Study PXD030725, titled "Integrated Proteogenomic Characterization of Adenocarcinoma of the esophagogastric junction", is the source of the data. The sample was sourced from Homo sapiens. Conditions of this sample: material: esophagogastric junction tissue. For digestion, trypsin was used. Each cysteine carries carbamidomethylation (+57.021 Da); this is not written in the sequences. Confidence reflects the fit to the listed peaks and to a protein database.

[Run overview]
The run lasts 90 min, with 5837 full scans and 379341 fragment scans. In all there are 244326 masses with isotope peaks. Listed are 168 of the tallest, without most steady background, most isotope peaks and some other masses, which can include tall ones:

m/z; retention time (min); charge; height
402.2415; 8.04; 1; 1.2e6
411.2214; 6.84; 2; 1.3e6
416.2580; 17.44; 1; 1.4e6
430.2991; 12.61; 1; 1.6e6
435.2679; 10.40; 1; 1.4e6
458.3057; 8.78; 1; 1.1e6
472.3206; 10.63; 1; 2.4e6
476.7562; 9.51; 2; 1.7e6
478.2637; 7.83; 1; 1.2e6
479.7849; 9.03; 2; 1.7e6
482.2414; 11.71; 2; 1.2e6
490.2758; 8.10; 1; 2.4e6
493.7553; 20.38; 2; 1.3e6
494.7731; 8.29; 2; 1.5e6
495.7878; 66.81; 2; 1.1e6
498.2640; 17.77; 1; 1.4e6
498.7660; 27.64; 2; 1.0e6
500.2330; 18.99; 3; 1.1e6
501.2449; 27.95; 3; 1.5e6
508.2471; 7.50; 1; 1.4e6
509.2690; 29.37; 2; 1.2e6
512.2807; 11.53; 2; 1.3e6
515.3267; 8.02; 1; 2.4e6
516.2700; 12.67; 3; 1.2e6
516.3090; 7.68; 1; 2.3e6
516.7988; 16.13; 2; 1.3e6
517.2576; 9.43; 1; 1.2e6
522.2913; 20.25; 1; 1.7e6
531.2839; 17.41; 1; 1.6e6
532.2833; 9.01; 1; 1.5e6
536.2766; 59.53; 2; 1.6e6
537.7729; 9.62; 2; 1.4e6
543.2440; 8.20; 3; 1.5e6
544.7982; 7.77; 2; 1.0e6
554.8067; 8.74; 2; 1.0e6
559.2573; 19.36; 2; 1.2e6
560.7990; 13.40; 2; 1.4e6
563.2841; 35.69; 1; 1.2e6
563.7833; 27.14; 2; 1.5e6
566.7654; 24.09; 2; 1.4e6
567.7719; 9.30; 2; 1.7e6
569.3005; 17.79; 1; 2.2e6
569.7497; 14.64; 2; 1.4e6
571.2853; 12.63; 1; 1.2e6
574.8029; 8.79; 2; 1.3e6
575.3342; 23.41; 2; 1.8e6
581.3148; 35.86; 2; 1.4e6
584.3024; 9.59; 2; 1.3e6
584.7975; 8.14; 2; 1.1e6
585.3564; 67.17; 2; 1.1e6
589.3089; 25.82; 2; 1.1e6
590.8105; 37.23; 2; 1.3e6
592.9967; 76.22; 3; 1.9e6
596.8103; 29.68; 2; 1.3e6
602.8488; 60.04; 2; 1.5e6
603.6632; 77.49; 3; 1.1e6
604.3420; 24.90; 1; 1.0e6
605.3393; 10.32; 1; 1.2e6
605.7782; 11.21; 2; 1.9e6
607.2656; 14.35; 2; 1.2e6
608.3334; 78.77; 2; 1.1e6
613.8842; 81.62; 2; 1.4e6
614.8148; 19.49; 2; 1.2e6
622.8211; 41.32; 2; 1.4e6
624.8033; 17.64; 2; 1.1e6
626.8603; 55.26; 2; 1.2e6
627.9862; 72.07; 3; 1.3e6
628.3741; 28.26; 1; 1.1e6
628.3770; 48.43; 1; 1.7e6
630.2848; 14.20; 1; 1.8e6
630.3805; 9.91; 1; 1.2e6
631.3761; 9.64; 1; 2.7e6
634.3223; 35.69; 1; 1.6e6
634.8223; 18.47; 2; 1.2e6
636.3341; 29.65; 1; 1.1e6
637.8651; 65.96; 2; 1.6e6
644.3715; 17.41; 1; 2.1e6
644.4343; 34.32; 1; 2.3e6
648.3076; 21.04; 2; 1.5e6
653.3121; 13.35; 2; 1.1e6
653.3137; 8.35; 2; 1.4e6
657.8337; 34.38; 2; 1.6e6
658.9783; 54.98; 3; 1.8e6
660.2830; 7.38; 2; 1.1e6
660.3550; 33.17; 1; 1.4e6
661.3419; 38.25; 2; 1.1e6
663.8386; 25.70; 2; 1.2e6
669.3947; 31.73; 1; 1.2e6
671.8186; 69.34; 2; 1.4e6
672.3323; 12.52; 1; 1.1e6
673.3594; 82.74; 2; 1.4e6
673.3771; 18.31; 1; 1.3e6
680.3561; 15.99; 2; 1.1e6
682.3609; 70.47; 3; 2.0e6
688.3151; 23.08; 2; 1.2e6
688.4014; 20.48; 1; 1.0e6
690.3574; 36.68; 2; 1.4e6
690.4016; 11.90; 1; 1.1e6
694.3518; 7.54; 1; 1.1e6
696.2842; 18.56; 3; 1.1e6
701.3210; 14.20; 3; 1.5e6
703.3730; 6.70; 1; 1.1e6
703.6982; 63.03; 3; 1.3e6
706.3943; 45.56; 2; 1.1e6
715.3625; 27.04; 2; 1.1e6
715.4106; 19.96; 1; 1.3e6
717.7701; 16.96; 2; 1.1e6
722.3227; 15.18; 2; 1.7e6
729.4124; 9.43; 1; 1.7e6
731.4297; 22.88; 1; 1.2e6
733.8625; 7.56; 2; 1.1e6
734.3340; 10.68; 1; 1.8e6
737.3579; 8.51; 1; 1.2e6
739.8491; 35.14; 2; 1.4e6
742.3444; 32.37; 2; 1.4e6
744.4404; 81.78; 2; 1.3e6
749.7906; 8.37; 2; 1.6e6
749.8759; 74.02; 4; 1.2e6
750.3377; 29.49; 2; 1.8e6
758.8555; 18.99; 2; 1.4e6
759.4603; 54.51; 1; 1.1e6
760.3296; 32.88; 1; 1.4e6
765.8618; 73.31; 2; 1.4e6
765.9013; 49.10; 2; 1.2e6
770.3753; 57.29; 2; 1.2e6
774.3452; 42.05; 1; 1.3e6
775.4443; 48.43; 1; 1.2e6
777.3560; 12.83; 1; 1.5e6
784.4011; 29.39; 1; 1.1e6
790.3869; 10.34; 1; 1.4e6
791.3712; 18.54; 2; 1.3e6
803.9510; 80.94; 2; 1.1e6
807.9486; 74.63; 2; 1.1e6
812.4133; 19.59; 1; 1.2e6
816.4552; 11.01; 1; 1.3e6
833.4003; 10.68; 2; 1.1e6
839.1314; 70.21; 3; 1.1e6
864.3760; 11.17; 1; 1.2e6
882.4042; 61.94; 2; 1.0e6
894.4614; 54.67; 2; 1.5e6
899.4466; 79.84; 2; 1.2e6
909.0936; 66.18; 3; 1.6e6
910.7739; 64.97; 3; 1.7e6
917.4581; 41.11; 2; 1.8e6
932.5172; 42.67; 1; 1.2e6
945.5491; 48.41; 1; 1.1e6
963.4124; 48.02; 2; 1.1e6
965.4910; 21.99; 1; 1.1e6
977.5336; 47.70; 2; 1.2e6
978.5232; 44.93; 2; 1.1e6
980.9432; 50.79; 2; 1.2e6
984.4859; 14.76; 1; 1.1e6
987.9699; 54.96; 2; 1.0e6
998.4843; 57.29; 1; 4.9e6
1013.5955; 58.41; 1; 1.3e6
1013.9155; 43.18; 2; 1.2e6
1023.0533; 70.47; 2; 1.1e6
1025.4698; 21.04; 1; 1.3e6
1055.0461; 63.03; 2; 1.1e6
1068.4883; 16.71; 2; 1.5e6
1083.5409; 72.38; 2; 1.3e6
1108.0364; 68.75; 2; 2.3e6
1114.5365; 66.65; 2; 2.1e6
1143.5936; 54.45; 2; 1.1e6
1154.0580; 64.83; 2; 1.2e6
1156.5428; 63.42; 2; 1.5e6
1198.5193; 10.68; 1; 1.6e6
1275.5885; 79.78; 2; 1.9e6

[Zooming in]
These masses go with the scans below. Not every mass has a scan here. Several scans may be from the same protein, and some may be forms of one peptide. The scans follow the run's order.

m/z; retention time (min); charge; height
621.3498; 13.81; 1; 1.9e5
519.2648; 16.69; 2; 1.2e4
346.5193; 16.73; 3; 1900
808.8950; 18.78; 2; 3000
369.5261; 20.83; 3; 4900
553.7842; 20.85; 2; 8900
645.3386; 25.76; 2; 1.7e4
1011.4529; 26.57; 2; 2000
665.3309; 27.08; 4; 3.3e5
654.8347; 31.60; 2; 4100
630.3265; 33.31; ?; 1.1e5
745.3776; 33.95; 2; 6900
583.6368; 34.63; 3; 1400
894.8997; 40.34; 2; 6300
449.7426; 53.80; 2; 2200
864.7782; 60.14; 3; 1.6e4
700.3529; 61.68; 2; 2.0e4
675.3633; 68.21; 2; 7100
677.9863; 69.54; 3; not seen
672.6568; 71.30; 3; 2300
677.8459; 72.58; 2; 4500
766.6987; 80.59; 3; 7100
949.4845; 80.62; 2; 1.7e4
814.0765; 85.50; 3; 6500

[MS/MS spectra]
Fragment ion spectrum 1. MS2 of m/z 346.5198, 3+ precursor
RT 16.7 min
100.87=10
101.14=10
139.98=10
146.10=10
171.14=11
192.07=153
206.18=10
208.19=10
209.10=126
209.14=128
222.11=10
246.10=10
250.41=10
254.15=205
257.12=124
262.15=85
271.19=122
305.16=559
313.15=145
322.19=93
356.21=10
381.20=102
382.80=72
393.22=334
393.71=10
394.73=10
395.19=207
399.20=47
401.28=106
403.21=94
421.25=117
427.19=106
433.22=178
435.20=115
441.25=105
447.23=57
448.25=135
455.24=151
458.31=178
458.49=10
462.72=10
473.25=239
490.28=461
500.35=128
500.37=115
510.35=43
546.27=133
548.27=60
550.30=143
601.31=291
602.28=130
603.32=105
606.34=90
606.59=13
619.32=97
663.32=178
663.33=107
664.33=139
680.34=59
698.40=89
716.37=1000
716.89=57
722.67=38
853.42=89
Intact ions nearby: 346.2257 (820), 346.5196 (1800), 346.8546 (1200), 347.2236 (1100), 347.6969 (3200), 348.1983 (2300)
Candidates, best first:
#1 IAHPEPAFR, 0.99
Peaks accounted for: 393.22 y3, 490.28 y4, 619.32 y5, 853.42 y7, 322.19 b3, 548.27 b5, 716.37 b7, 305.16 y2-NH3, 473.25 y4-NH3, 601.31 y5-H2O, 435.20 internal-AHPE

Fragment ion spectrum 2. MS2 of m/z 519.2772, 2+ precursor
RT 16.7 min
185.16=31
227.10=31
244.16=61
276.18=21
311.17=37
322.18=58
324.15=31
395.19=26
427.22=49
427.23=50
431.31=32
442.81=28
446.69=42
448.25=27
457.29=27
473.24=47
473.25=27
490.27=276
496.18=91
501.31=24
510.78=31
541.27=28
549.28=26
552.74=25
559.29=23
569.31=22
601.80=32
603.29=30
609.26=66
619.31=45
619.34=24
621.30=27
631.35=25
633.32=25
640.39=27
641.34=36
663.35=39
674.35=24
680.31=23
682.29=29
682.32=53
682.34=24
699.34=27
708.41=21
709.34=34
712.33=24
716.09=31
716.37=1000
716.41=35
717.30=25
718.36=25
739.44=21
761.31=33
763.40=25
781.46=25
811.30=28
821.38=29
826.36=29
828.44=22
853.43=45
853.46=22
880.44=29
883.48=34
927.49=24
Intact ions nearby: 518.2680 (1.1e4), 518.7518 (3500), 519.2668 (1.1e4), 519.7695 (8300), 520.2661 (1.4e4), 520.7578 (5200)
The same neutral mass as scan 1, in a different charge state and at about the same time. Recurring here: that scan's b3, b7, y4, y5 and y7.
Candidates, best first:
#1 IAHPEPAFR, 0.99
Peaks accounted for: 490.27 y4, 619.31 y5, 853.43 y7, 427.22 y7^2, 322.18 b3, 716.37 b7, 473.25 y4-NH3, 699.34 y6-NH3, 227.10 internal-PE, 324.15 internal-PEP, 395.19 internal-PEPA

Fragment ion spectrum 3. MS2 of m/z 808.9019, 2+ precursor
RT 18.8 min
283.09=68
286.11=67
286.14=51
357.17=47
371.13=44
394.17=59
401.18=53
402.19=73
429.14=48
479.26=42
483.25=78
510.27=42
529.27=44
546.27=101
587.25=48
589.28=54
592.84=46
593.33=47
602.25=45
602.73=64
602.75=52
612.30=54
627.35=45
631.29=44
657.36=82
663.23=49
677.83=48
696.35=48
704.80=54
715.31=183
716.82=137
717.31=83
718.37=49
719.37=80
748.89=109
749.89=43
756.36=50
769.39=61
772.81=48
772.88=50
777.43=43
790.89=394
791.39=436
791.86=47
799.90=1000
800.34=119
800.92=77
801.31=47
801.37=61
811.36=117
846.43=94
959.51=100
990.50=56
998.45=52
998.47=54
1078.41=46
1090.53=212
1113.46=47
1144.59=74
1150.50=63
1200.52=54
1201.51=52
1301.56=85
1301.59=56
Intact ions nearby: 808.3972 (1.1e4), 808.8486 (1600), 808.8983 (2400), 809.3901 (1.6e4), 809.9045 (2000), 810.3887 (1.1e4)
Candidates, best first:
#1 AAGTDGNALQDQQLSK, 0.90
Peaks accounted for: 718.37 y6, 846.43 y7, 959.51 y8, 1144.59 y10, 587.25 b7, 799.90 prec-H2O^2

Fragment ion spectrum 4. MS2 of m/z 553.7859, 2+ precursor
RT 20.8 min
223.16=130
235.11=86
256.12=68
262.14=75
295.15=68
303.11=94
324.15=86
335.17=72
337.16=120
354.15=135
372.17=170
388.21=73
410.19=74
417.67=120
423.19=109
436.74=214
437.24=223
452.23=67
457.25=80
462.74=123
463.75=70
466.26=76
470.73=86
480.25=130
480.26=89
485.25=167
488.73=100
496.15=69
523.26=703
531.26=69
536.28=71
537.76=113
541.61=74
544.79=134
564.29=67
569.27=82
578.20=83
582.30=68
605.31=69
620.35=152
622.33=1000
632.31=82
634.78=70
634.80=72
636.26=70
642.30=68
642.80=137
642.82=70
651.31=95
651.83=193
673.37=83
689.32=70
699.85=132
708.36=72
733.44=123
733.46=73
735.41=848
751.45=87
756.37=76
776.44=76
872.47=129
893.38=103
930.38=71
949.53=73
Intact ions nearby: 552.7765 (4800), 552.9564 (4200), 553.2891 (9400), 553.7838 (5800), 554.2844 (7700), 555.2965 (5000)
Candidates, best first:
#1 FSHLVGYGAR, 0.99
Peaks accounted for: 523.26 y5, 622.33 y6, 735.41 y7, 872.47 y8, 436.74 y8^2, 480.25 y9^2, 235.11 b2, 372.17 b3, 485.25 b4, 354.15 b3-H2O, 544.79 prec-H2O^2, 437.24 y8^2 iso1

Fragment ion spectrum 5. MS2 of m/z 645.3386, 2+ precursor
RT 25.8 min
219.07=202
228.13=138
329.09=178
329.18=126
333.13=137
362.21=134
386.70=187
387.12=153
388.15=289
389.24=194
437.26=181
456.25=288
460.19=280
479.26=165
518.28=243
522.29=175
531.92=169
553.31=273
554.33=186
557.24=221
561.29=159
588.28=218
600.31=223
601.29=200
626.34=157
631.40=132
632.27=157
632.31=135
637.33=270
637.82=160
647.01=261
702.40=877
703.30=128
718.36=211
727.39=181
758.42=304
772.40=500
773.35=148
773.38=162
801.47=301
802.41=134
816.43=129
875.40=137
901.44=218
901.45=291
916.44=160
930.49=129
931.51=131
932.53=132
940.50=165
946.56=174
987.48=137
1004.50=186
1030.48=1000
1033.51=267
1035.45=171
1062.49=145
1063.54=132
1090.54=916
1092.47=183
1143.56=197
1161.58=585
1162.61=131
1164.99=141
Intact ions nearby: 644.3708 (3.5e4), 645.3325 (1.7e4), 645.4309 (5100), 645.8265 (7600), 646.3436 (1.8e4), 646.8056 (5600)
Candidates, best first:
#1 KACEVALEEIK, 0.99
Peaks accounted for: 389.24 y3, 518.28 y4, 702.40 y6, 801.47 y7, 1090.54 y9, 1161.58 y10, 588.28 b5, 772.40 b7, 386.70 b7^2, 901.44 b8, 1030.48 b9, 1143.56 b10, 460.19 internal-ACEV

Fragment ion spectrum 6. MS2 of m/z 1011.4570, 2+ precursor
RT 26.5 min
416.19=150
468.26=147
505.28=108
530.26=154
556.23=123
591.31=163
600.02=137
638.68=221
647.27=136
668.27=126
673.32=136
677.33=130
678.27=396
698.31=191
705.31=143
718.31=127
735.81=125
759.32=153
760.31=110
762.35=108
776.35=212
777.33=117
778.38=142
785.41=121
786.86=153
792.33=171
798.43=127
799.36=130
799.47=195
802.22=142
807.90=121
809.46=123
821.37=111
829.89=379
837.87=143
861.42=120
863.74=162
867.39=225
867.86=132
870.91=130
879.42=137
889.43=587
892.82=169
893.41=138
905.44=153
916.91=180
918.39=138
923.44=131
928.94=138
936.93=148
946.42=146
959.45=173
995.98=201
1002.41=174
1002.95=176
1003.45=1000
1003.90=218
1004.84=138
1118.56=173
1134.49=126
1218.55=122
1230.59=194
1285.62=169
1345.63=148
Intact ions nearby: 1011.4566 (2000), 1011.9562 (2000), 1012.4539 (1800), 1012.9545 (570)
Candidates, best first:
#1 HHNQSTAINLNNPESQSM, 0.90
Peaks accounted for: 678.27 y6, 792.33 y7, 705.31 b6, 776.35 b7, 889.43 b8, 1003.45 b9, 1230.59 b11, 893.41 b16^2, 936.93 b17^2, 1002.41 y9-NH3, 759.32 b7-NH3, 1002.95 prec-NH3^2

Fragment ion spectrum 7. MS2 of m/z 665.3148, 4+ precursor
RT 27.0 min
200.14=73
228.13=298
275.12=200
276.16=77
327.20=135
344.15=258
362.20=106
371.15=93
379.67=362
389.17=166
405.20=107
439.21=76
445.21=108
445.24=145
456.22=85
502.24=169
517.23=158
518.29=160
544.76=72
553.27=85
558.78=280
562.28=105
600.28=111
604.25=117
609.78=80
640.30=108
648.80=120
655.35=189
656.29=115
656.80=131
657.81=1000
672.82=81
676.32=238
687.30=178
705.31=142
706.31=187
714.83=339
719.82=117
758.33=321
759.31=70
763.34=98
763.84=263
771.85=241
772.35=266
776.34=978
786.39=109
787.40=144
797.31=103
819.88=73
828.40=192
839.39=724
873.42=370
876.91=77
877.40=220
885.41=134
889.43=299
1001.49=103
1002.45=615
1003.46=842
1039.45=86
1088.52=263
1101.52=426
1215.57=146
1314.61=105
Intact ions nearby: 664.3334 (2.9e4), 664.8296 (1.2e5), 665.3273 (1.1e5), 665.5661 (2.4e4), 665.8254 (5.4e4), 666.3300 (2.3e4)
Compared with scan 6, this peptide measures about 636.33 Da heavier. The peaks in common include that scan's b6, b7, b8 and b9. Shifted by that mass: scan 6's y6 to 1314.61 (y11 here).
Candidates, best first:
#1 HHNQSTAINLNNPESQSMHLETR, 0.99
Peaks accounted for: 276.16 y2, 405.20 y3, 518.29 y4, 655.35 y5, 786.39 y6, 873.42 y7, 1001.49 y8, 1088.52 y9, 544.76 y9^2, 1314.61 y11, 657.81 y11^2, 714.83 y12^2, 771.85 y13^2, 828.40 y14^2, 885.41 y15^2, 275.12 b2, 389.17 b3, 517.23 b4, 604.25 b5, 705.31 b6, 776.34 b7, 889.43 b8, 445.21 b8^2, 1003.46 b9, 502.24 b9^2, 558.78 b10^2, 672.82 b12^2, 553.27 b15^3, 1002.45 b18^2, 600.28 y10-H2O^2, 648.80 y11-H2O^2, 706.31 y12-NH3^2, 763.34 y13-NH3^2, 819.88 y14-NH3^2, 876.91 y15-NH3^2, 371.15 b3-H2O, 687.30 b6-H2O, 344.15 b6-H2O^2, 758.33 b7-H2O, 759.31 b7-NH3, 379.67 b7-H2O^2, 456.22 internal-NLNN, 772.35 y13^2 iso1
Likely interfering peptide: INVYYNEATGGK/2 at m/z 664.82, with 228.13 b2, 327.20 b3, 362.20 y4, 562.28 y6, 676.32 y7, 839.39 y8, 1101.52 y10, 1215.57 y11

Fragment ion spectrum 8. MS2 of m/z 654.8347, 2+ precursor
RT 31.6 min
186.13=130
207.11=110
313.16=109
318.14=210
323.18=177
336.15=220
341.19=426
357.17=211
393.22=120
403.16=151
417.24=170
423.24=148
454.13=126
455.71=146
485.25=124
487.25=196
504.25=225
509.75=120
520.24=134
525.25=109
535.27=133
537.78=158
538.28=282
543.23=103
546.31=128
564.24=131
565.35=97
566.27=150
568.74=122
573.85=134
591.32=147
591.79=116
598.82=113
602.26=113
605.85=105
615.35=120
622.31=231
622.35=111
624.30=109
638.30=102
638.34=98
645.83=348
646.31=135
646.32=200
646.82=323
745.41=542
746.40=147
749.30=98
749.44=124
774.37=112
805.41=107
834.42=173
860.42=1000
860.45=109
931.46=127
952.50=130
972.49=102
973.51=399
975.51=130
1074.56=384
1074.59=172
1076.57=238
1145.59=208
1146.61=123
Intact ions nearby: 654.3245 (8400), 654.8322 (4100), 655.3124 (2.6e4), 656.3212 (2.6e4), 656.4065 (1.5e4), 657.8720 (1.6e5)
Candidates, best first:
#1 YATLDQIYHGK, 0.99
Peaks accounted for: 341.19 y3, 504.25 y4, 745.41 y6, 860.42 y7, 973.51 y8, 487.25 y8^2, 1074.56 y9, 537.78 y9^2, 1145.59 y10, 336.15 b3, 805.41 b7, 318.14 b3-H2O, 207.11 a2, 645.83 prec-H2O^2, 646.32 prec-NH3^2, 357.17 internal-LDQ, 520.24 internal-DQIY

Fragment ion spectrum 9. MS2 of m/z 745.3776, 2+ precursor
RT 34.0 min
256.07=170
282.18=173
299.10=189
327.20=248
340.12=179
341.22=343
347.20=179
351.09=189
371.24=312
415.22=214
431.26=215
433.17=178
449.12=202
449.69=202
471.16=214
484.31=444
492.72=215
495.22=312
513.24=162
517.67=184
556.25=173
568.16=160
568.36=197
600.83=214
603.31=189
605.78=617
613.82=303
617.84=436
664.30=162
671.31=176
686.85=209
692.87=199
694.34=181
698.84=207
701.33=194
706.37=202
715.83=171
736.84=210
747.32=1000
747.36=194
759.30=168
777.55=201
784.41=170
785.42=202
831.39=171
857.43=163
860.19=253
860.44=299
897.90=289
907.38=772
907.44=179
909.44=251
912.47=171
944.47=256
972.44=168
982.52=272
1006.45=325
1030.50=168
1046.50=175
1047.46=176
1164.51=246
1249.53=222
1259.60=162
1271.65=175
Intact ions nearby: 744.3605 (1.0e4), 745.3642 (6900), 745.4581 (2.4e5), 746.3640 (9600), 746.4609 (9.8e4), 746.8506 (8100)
Candidates, best first:
#1 VLLSAVSGEDTQDR, 0.50
#2 another sequence or form, 0.50
Peaks accounted for: 907.38 y8, 1006.45 y9, 1164.51 y11, 484.31 b5, 495.22 y9-NH3^2, 1259.60 y12-H2O, 686.85 y13-H2O^2

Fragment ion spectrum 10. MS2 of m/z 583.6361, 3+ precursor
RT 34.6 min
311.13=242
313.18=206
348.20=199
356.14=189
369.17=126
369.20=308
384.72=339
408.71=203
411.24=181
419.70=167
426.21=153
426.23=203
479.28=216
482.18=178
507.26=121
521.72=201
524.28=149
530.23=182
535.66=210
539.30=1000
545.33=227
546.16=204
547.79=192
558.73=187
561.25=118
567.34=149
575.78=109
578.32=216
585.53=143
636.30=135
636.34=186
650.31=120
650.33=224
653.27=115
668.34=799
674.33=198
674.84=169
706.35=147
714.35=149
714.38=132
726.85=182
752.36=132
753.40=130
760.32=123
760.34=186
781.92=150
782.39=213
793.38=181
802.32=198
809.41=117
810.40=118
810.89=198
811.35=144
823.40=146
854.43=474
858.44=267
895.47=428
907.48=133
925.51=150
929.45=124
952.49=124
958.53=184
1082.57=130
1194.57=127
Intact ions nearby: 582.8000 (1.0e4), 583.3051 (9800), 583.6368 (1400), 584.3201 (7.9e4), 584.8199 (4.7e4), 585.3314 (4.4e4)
Candidates, best first:
#1 VAKPEELQWELGGHR, 0.90
Peaks accounted for: 369.20 y3, 426.21 y4, 539.30 y5, 668.34 y6, 854.43 y7, 895.47 b8, 650.33 y6-H2O, 636.34 b6-H2O, 426.23 internal-AKPE

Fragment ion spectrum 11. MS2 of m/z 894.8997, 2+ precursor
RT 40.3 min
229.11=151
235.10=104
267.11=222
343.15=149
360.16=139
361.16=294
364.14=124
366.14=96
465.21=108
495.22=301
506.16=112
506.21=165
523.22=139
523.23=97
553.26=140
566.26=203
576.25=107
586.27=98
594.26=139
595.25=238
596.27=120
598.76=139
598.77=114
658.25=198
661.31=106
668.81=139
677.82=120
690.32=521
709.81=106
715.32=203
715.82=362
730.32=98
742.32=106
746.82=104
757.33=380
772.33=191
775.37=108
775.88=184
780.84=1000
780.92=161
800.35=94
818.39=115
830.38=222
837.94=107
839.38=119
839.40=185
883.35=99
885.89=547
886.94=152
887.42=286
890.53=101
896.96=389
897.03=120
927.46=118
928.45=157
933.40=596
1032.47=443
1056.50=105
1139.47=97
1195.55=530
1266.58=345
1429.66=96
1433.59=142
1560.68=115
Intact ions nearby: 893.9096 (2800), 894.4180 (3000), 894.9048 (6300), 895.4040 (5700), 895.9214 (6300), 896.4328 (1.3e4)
Candidates, best first:
#1 EVMYAYVDQHDFSGK, 0.99
Peaks accounted for: 553.26 y5, 690.32 y6, 818.39 y7, 933.40 y8, 1032.47 y9, 1195.55 y10, 1266.58 y11, 1429.66 y12, 715.32 y12^2, 1560.68 y13, 780.84 y13^2, 830.38 y14^2, 229.11 b2, 360.16 b3, 523.23 b4, 594.26 b5, 757.33 b6, 772.33 y13-NH3^2, 576.25 b5-H2O, 566.26 a5, 885.89 prec-H2O^2

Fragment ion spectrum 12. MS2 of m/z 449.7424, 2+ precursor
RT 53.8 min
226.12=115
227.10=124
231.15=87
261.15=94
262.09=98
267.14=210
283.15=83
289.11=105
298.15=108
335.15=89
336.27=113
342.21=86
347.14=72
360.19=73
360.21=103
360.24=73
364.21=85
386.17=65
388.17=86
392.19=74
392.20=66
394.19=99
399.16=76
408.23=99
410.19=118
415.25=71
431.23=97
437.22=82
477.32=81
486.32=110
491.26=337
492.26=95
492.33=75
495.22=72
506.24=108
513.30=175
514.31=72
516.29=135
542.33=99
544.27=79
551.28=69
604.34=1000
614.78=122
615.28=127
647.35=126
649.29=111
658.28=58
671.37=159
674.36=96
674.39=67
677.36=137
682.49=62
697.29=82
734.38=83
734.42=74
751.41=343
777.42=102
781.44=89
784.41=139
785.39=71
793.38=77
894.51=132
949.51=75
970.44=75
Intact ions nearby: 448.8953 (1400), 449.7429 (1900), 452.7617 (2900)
Candidates, best first:
#1 FFLMVNK, 0.90
Peaks accounted for: 261.15 y2, 491.26 y4, 604.34 y5, 751.41 y6, 408.23 b3, 342.21 y3-H2O, 392.20 internal-FLM

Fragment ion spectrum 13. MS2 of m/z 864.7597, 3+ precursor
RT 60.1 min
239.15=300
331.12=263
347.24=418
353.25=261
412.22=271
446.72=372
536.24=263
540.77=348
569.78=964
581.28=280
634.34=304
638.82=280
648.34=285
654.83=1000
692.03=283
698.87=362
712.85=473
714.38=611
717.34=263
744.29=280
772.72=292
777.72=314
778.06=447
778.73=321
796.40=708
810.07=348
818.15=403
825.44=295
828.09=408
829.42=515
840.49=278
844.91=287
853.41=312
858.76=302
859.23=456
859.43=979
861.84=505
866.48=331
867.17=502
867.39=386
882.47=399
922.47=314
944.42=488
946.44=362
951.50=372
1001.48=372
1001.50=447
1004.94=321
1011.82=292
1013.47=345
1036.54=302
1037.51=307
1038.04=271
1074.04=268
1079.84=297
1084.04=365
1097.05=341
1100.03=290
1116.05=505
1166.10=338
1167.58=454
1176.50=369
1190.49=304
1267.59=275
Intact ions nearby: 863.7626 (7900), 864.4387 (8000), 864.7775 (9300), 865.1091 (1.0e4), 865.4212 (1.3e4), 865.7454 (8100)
Candidates, best first:
#1 NFTSAGDHIIIDGLHAESPDDLVR, 0.90
Peaks accounted for: 714.38 y6, 1001.48 y9, 569.78 y10^2, 654.83 y12^2, 825.44 y15^2, 1036.54 y19^2, 1166.10 y22^2, 796.40 b15^2, 1267.59 b12-NH3, 858.76 prec-H2O^3

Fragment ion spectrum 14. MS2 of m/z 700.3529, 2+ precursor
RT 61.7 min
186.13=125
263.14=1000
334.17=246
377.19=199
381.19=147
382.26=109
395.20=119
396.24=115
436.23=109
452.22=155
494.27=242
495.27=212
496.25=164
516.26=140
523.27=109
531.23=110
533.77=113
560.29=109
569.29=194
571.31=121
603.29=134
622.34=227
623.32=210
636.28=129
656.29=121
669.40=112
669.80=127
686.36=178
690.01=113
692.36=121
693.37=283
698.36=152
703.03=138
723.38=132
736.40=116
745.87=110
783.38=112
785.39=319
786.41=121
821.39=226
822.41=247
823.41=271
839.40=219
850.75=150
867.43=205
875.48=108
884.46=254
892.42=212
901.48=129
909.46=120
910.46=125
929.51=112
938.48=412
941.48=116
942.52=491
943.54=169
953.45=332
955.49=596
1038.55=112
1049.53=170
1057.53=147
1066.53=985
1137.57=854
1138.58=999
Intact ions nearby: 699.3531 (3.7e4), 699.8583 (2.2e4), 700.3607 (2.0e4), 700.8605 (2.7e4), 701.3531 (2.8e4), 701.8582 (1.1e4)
Candidates, best first:
#1 ALMEAVSHVQAPF, 0.99
Peaks accounted for: 263.14 y2, 334.17 y3, 698.36 y6, 785.39 y7, 884.46 y8, 955.49 y9, 516.26 b5, 839.40 b8, 938.48 b9, 1066.53 b10, 533.77 b10^2, 1137.57 b11, 569.29 b11^2, 867.43 y8-NH3, 821.39 b8-H2O, 560.29 b11-H2O^2, 395.20 internal-AVSH, 452.22 internal-SHVQ, 1138.58 b11 iso1

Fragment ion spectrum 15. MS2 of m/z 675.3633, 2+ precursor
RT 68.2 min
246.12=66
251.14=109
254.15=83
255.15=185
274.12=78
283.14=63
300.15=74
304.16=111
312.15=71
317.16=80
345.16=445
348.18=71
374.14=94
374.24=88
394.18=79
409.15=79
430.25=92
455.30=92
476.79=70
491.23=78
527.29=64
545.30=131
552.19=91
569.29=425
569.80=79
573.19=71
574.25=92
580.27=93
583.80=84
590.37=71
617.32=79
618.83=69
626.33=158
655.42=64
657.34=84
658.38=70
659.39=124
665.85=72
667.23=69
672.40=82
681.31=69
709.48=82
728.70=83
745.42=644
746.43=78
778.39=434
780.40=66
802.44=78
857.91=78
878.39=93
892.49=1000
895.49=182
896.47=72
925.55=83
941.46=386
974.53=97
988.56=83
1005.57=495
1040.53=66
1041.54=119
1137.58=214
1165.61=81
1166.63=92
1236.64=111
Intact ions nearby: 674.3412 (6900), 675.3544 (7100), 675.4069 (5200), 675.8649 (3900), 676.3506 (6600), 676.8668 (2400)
Candidates, best first:
#1 IACIFSIQLER, 0.99
Peaks accounted for: 304.16 y2, 545.30 y4, 658.38 y5, 745.42 y6, 892.49 y7, 1005.57 y8, 1165.61 y9, 1236.64 y10, 618.83 y10^2, 345.16 b3, 527.29 y4-H2O, 988.56 y8-NH3, 317.16 a3
Likely interfering peptide: VLPVYMNCLLK/2 at m/z 675.36, with 778.39 y6, 941.46 y7, 1040.53 y8, 1137.58 y9

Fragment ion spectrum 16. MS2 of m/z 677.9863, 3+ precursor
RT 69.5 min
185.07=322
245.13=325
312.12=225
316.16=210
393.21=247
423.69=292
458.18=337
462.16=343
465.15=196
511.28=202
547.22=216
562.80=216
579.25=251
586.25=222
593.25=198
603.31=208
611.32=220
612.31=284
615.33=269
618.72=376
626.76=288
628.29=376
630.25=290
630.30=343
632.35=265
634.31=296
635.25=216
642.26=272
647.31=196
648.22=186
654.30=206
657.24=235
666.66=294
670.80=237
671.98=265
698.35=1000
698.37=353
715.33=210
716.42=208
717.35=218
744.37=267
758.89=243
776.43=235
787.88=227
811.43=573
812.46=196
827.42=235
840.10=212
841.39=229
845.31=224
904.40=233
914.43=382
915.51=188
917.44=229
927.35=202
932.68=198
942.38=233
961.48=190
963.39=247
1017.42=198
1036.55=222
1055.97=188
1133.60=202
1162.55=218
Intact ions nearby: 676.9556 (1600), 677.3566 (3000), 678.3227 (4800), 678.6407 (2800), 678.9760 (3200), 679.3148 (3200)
Candidates, best first:
#1 WLCAVSM[Oxidation]DELLSTTHPR, 0.90
Peaks accounted for: 611.32 y5, 698.35 y6, 811.43 y7, 630.30 b5, 717.35 b6, 1036.55 y9-NH3, 914.43 y16-H2O^2, 612.31 b5-H2O, 671.98 prec-H2O^3

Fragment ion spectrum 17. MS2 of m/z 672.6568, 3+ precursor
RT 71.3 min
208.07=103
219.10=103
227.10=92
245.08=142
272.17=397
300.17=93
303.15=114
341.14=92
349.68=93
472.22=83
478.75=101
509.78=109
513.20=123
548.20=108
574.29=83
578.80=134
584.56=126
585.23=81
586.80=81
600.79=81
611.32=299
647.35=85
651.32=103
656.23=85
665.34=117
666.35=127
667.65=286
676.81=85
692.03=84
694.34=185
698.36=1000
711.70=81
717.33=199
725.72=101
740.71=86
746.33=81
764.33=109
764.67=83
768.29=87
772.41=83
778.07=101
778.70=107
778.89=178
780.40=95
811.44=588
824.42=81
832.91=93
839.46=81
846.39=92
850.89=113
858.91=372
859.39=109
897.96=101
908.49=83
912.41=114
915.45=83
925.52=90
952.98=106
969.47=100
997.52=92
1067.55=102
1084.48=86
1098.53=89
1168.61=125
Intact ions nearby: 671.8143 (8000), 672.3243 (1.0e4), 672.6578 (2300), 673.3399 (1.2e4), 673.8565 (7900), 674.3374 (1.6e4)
Relative to scan 16, the neutral mass is about 15.99 Da lighter. Shared peaks include scan 16's b6, y5, y6 and y7.
Candidates, best first:
#1 WLCAVSMDELLSTTHPR, 0.99
Peaks accounted for: 272.17 y2, 611.32 y5, 698.36 y6, 349.68 y6^2, 811.44 y7, 1168.61 y10, 778.89 y14^2, 858.91 y15^2, 915.45 y16^2, 300.17 b2, 717.33 b6

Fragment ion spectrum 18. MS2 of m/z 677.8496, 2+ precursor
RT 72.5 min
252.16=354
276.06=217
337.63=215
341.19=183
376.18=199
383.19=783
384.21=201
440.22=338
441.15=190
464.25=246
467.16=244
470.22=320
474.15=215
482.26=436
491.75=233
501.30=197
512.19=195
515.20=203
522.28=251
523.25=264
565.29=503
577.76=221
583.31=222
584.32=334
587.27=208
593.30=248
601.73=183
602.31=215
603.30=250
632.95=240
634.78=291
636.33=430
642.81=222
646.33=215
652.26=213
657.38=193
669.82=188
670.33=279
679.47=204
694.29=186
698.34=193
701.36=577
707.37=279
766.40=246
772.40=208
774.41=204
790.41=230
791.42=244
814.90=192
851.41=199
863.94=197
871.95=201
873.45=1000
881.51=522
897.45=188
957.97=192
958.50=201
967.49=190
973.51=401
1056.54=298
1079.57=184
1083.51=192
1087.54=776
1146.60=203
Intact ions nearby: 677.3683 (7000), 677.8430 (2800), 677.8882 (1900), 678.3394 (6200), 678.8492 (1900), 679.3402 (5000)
Candidates, best first: no peptide assigned

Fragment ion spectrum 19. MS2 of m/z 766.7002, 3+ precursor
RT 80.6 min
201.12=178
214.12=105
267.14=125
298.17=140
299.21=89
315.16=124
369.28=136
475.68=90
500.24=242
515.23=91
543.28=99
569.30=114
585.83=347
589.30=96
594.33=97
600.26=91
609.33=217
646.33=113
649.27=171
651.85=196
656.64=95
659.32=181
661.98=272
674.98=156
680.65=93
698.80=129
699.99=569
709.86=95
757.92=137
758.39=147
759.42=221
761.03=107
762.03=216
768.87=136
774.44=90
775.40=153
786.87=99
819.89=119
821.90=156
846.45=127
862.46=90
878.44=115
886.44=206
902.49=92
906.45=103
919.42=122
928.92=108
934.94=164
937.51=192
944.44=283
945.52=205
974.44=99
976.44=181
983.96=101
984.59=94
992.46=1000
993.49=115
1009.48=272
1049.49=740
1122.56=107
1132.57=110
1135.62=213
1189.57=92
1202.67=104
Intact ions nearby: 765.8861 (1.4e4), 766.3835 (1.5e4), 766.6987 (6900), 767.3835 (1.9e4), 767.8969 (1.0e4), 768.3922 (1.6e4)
Candidates, best first: none found
Several fragments fit a peptide of similar m/z: SPFSVAVSPSLDLSK/2 at m/z 767.40, with 589.30 b6, 759.42 y7, 775.40 b8, 846.45 y8, 945.52 y9, 1202.67 y12

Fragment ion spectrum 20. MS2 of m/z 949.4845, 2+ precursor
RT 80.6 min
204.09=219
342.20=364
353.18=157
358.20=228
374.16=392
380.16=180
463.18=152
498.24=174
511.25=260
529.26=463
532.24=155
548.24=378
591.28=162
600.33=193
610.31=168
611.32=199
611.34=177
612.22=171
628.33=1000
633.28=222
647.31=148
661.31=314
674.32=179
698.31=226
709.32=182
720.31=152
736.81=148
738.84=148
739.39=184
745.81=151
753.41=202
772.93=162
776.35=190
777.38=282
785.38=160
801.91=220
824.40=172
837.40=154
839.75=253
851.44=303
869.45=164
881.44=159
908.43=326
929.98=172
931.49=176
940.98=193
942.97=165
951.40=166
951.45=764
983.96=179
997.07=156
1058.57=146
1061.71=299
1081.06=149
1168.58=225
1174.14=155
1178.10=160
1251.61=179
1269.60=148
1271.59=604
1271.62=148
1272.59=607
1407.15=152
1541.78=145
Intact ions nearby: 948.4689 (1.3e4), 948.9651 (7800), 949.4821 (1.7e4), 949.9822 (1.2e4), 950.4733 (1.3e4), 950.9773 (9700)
Candidates, best first:
#1 ILDLSSTFLMGTNFPNK, 0.90
Peaks accounted for: 358.20 y3, 777.38 y7, 908.43 y8, 1168.58 y10, 1269.60 y11, 342.20 b3, 1251.61 y11-H2O, 611.34 b6-H2O, 940.98 prec-NH3^2

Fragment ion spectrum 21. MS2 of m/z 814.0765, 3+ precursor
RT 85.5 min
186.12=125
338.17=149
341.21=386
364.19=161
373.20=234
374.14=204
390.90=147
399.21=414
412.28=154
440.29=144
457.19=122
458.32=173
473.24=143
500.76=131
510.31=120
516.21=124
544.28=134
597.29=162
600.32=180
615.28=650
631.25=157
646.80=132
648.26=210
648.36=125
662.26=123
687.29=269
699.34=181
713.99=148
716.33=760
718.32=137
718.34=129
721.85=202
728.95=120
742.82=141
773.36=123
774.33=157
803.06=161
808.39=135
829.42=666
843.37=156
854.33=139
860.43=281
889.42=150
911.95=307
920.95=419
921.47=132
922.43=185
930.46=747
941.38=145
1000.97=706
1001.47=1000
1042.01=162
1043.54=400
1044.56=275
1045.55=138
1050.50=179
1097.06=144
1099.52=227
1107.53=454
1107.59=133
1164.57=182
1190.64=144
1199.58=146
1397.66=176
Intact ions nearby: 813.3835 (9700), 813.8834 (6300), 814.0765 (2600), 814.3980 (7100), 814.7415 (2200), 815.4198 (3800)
Candidates, best first:
#1 LLNVCSEALSYFLTLTSESHR, 0.99
Peaks accounted for: 399.21 y3, 615.28 y5, 716.33 y6, 829.42 y7, 930.46 y8, 1043.54 y9, 920.95 y16^2, 1000.97 y17^2, 1050.50 y18^2, 1107.53 y19^2, 341.21 b3, 440.29 b4, 600.32 b5, 1397.66 b12, 911.95 y16-H2O^2, 1042.01 y18-NH3^2, 808.39 prec-NH3^3, 364.19 internal-LSY, 374.14 internal-NVC, 1001.47 y17^2 iso1

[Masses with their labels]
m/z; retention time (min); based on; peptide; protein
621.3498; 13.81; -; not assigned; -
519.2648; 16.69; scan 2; IAHPEPAFR; MIPEP
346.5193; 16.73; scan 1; IAHPEPAFR; MIPEP
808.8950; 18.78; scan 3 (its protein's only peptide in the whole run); AAGTDGNALQDQQLSK; ARAP2 (rests on one peptide)
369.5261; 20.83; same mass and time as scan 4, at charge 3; FSHLVGYGAR; MIPEP
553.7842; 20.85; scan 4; FSHLVGYGAR; MIPEP
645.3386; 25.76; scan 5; KACEVALEEIK; ARFGEF1
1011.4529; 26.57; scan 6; HHNQSTAINLNNPESQSM; EIF3A
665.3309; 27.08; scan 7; HHNQSTAINLNNPESQSMHLETR; EIF3A
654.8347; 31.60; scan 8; YATLDQIYHGK; MIPEP
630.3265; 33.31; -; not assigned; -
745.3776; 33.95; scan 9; VLLSAVSGEDTQDR (only a guess); EIF3A, if the peptide is right
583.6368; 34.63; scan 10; VAKPEELQWELGGHR; ARHGEF40
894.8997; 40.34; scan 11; EVMYAYVDQHDFSGK; ARFGEF1
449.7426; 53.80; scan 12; FFLMVNK; AP4S1
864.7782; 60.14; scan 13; NFTSAGDHIIIDGLHAESPDDLVR; MIPEP
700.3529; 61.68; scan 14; ALMEAVSHVQAPF; ARFGEF1
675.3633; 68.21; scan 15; IACIFSIQLER; ARFGEF1
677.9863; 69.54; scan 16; WLCAVSM[Oxidation]DELLSTTHPR; ARFGEF1
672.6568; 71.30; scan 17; WLCAVSMDELLSTTHPR; ARFGEF1
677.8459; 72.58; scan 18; not assigned; -
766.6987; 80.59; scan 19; not assigned; -
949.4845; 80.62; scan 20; ILDLSSTFLMGTNFPNK; MIPEP
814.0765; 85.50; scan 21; LLNVCSEALSYFLTLTSESHR; ARFGEF1

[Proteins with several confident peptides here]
- Scans 1, 2, 4, 8, 13 and 20: 5 peptides of Mitochondrial intermediate peptidase (MIPEP, Q99797). These scans cover residues 127-135, 212-228, 241-264, 579-589 and 622-631 of its 713 residues.
- Scans 5, 11, 14, 15, 16, 17 and 21: 6 peptides of Brefeldin A-inhibited guanine nucleotide-exchange protein 1 (ARFGEF1, Q9Y6D6). These scans cover residues 35-45, 761-775, 924-936, 986-996, 1146-1162 and 1754-1774 of its 1849 residues.
- Scans 6 and 7: 2 peptides of Eukaryotic translation initiation factor 3 subunit A (EIF3A, Q14152). These scans cover residues 211-233 of its 1382 residues. Scan 9 may belong here too.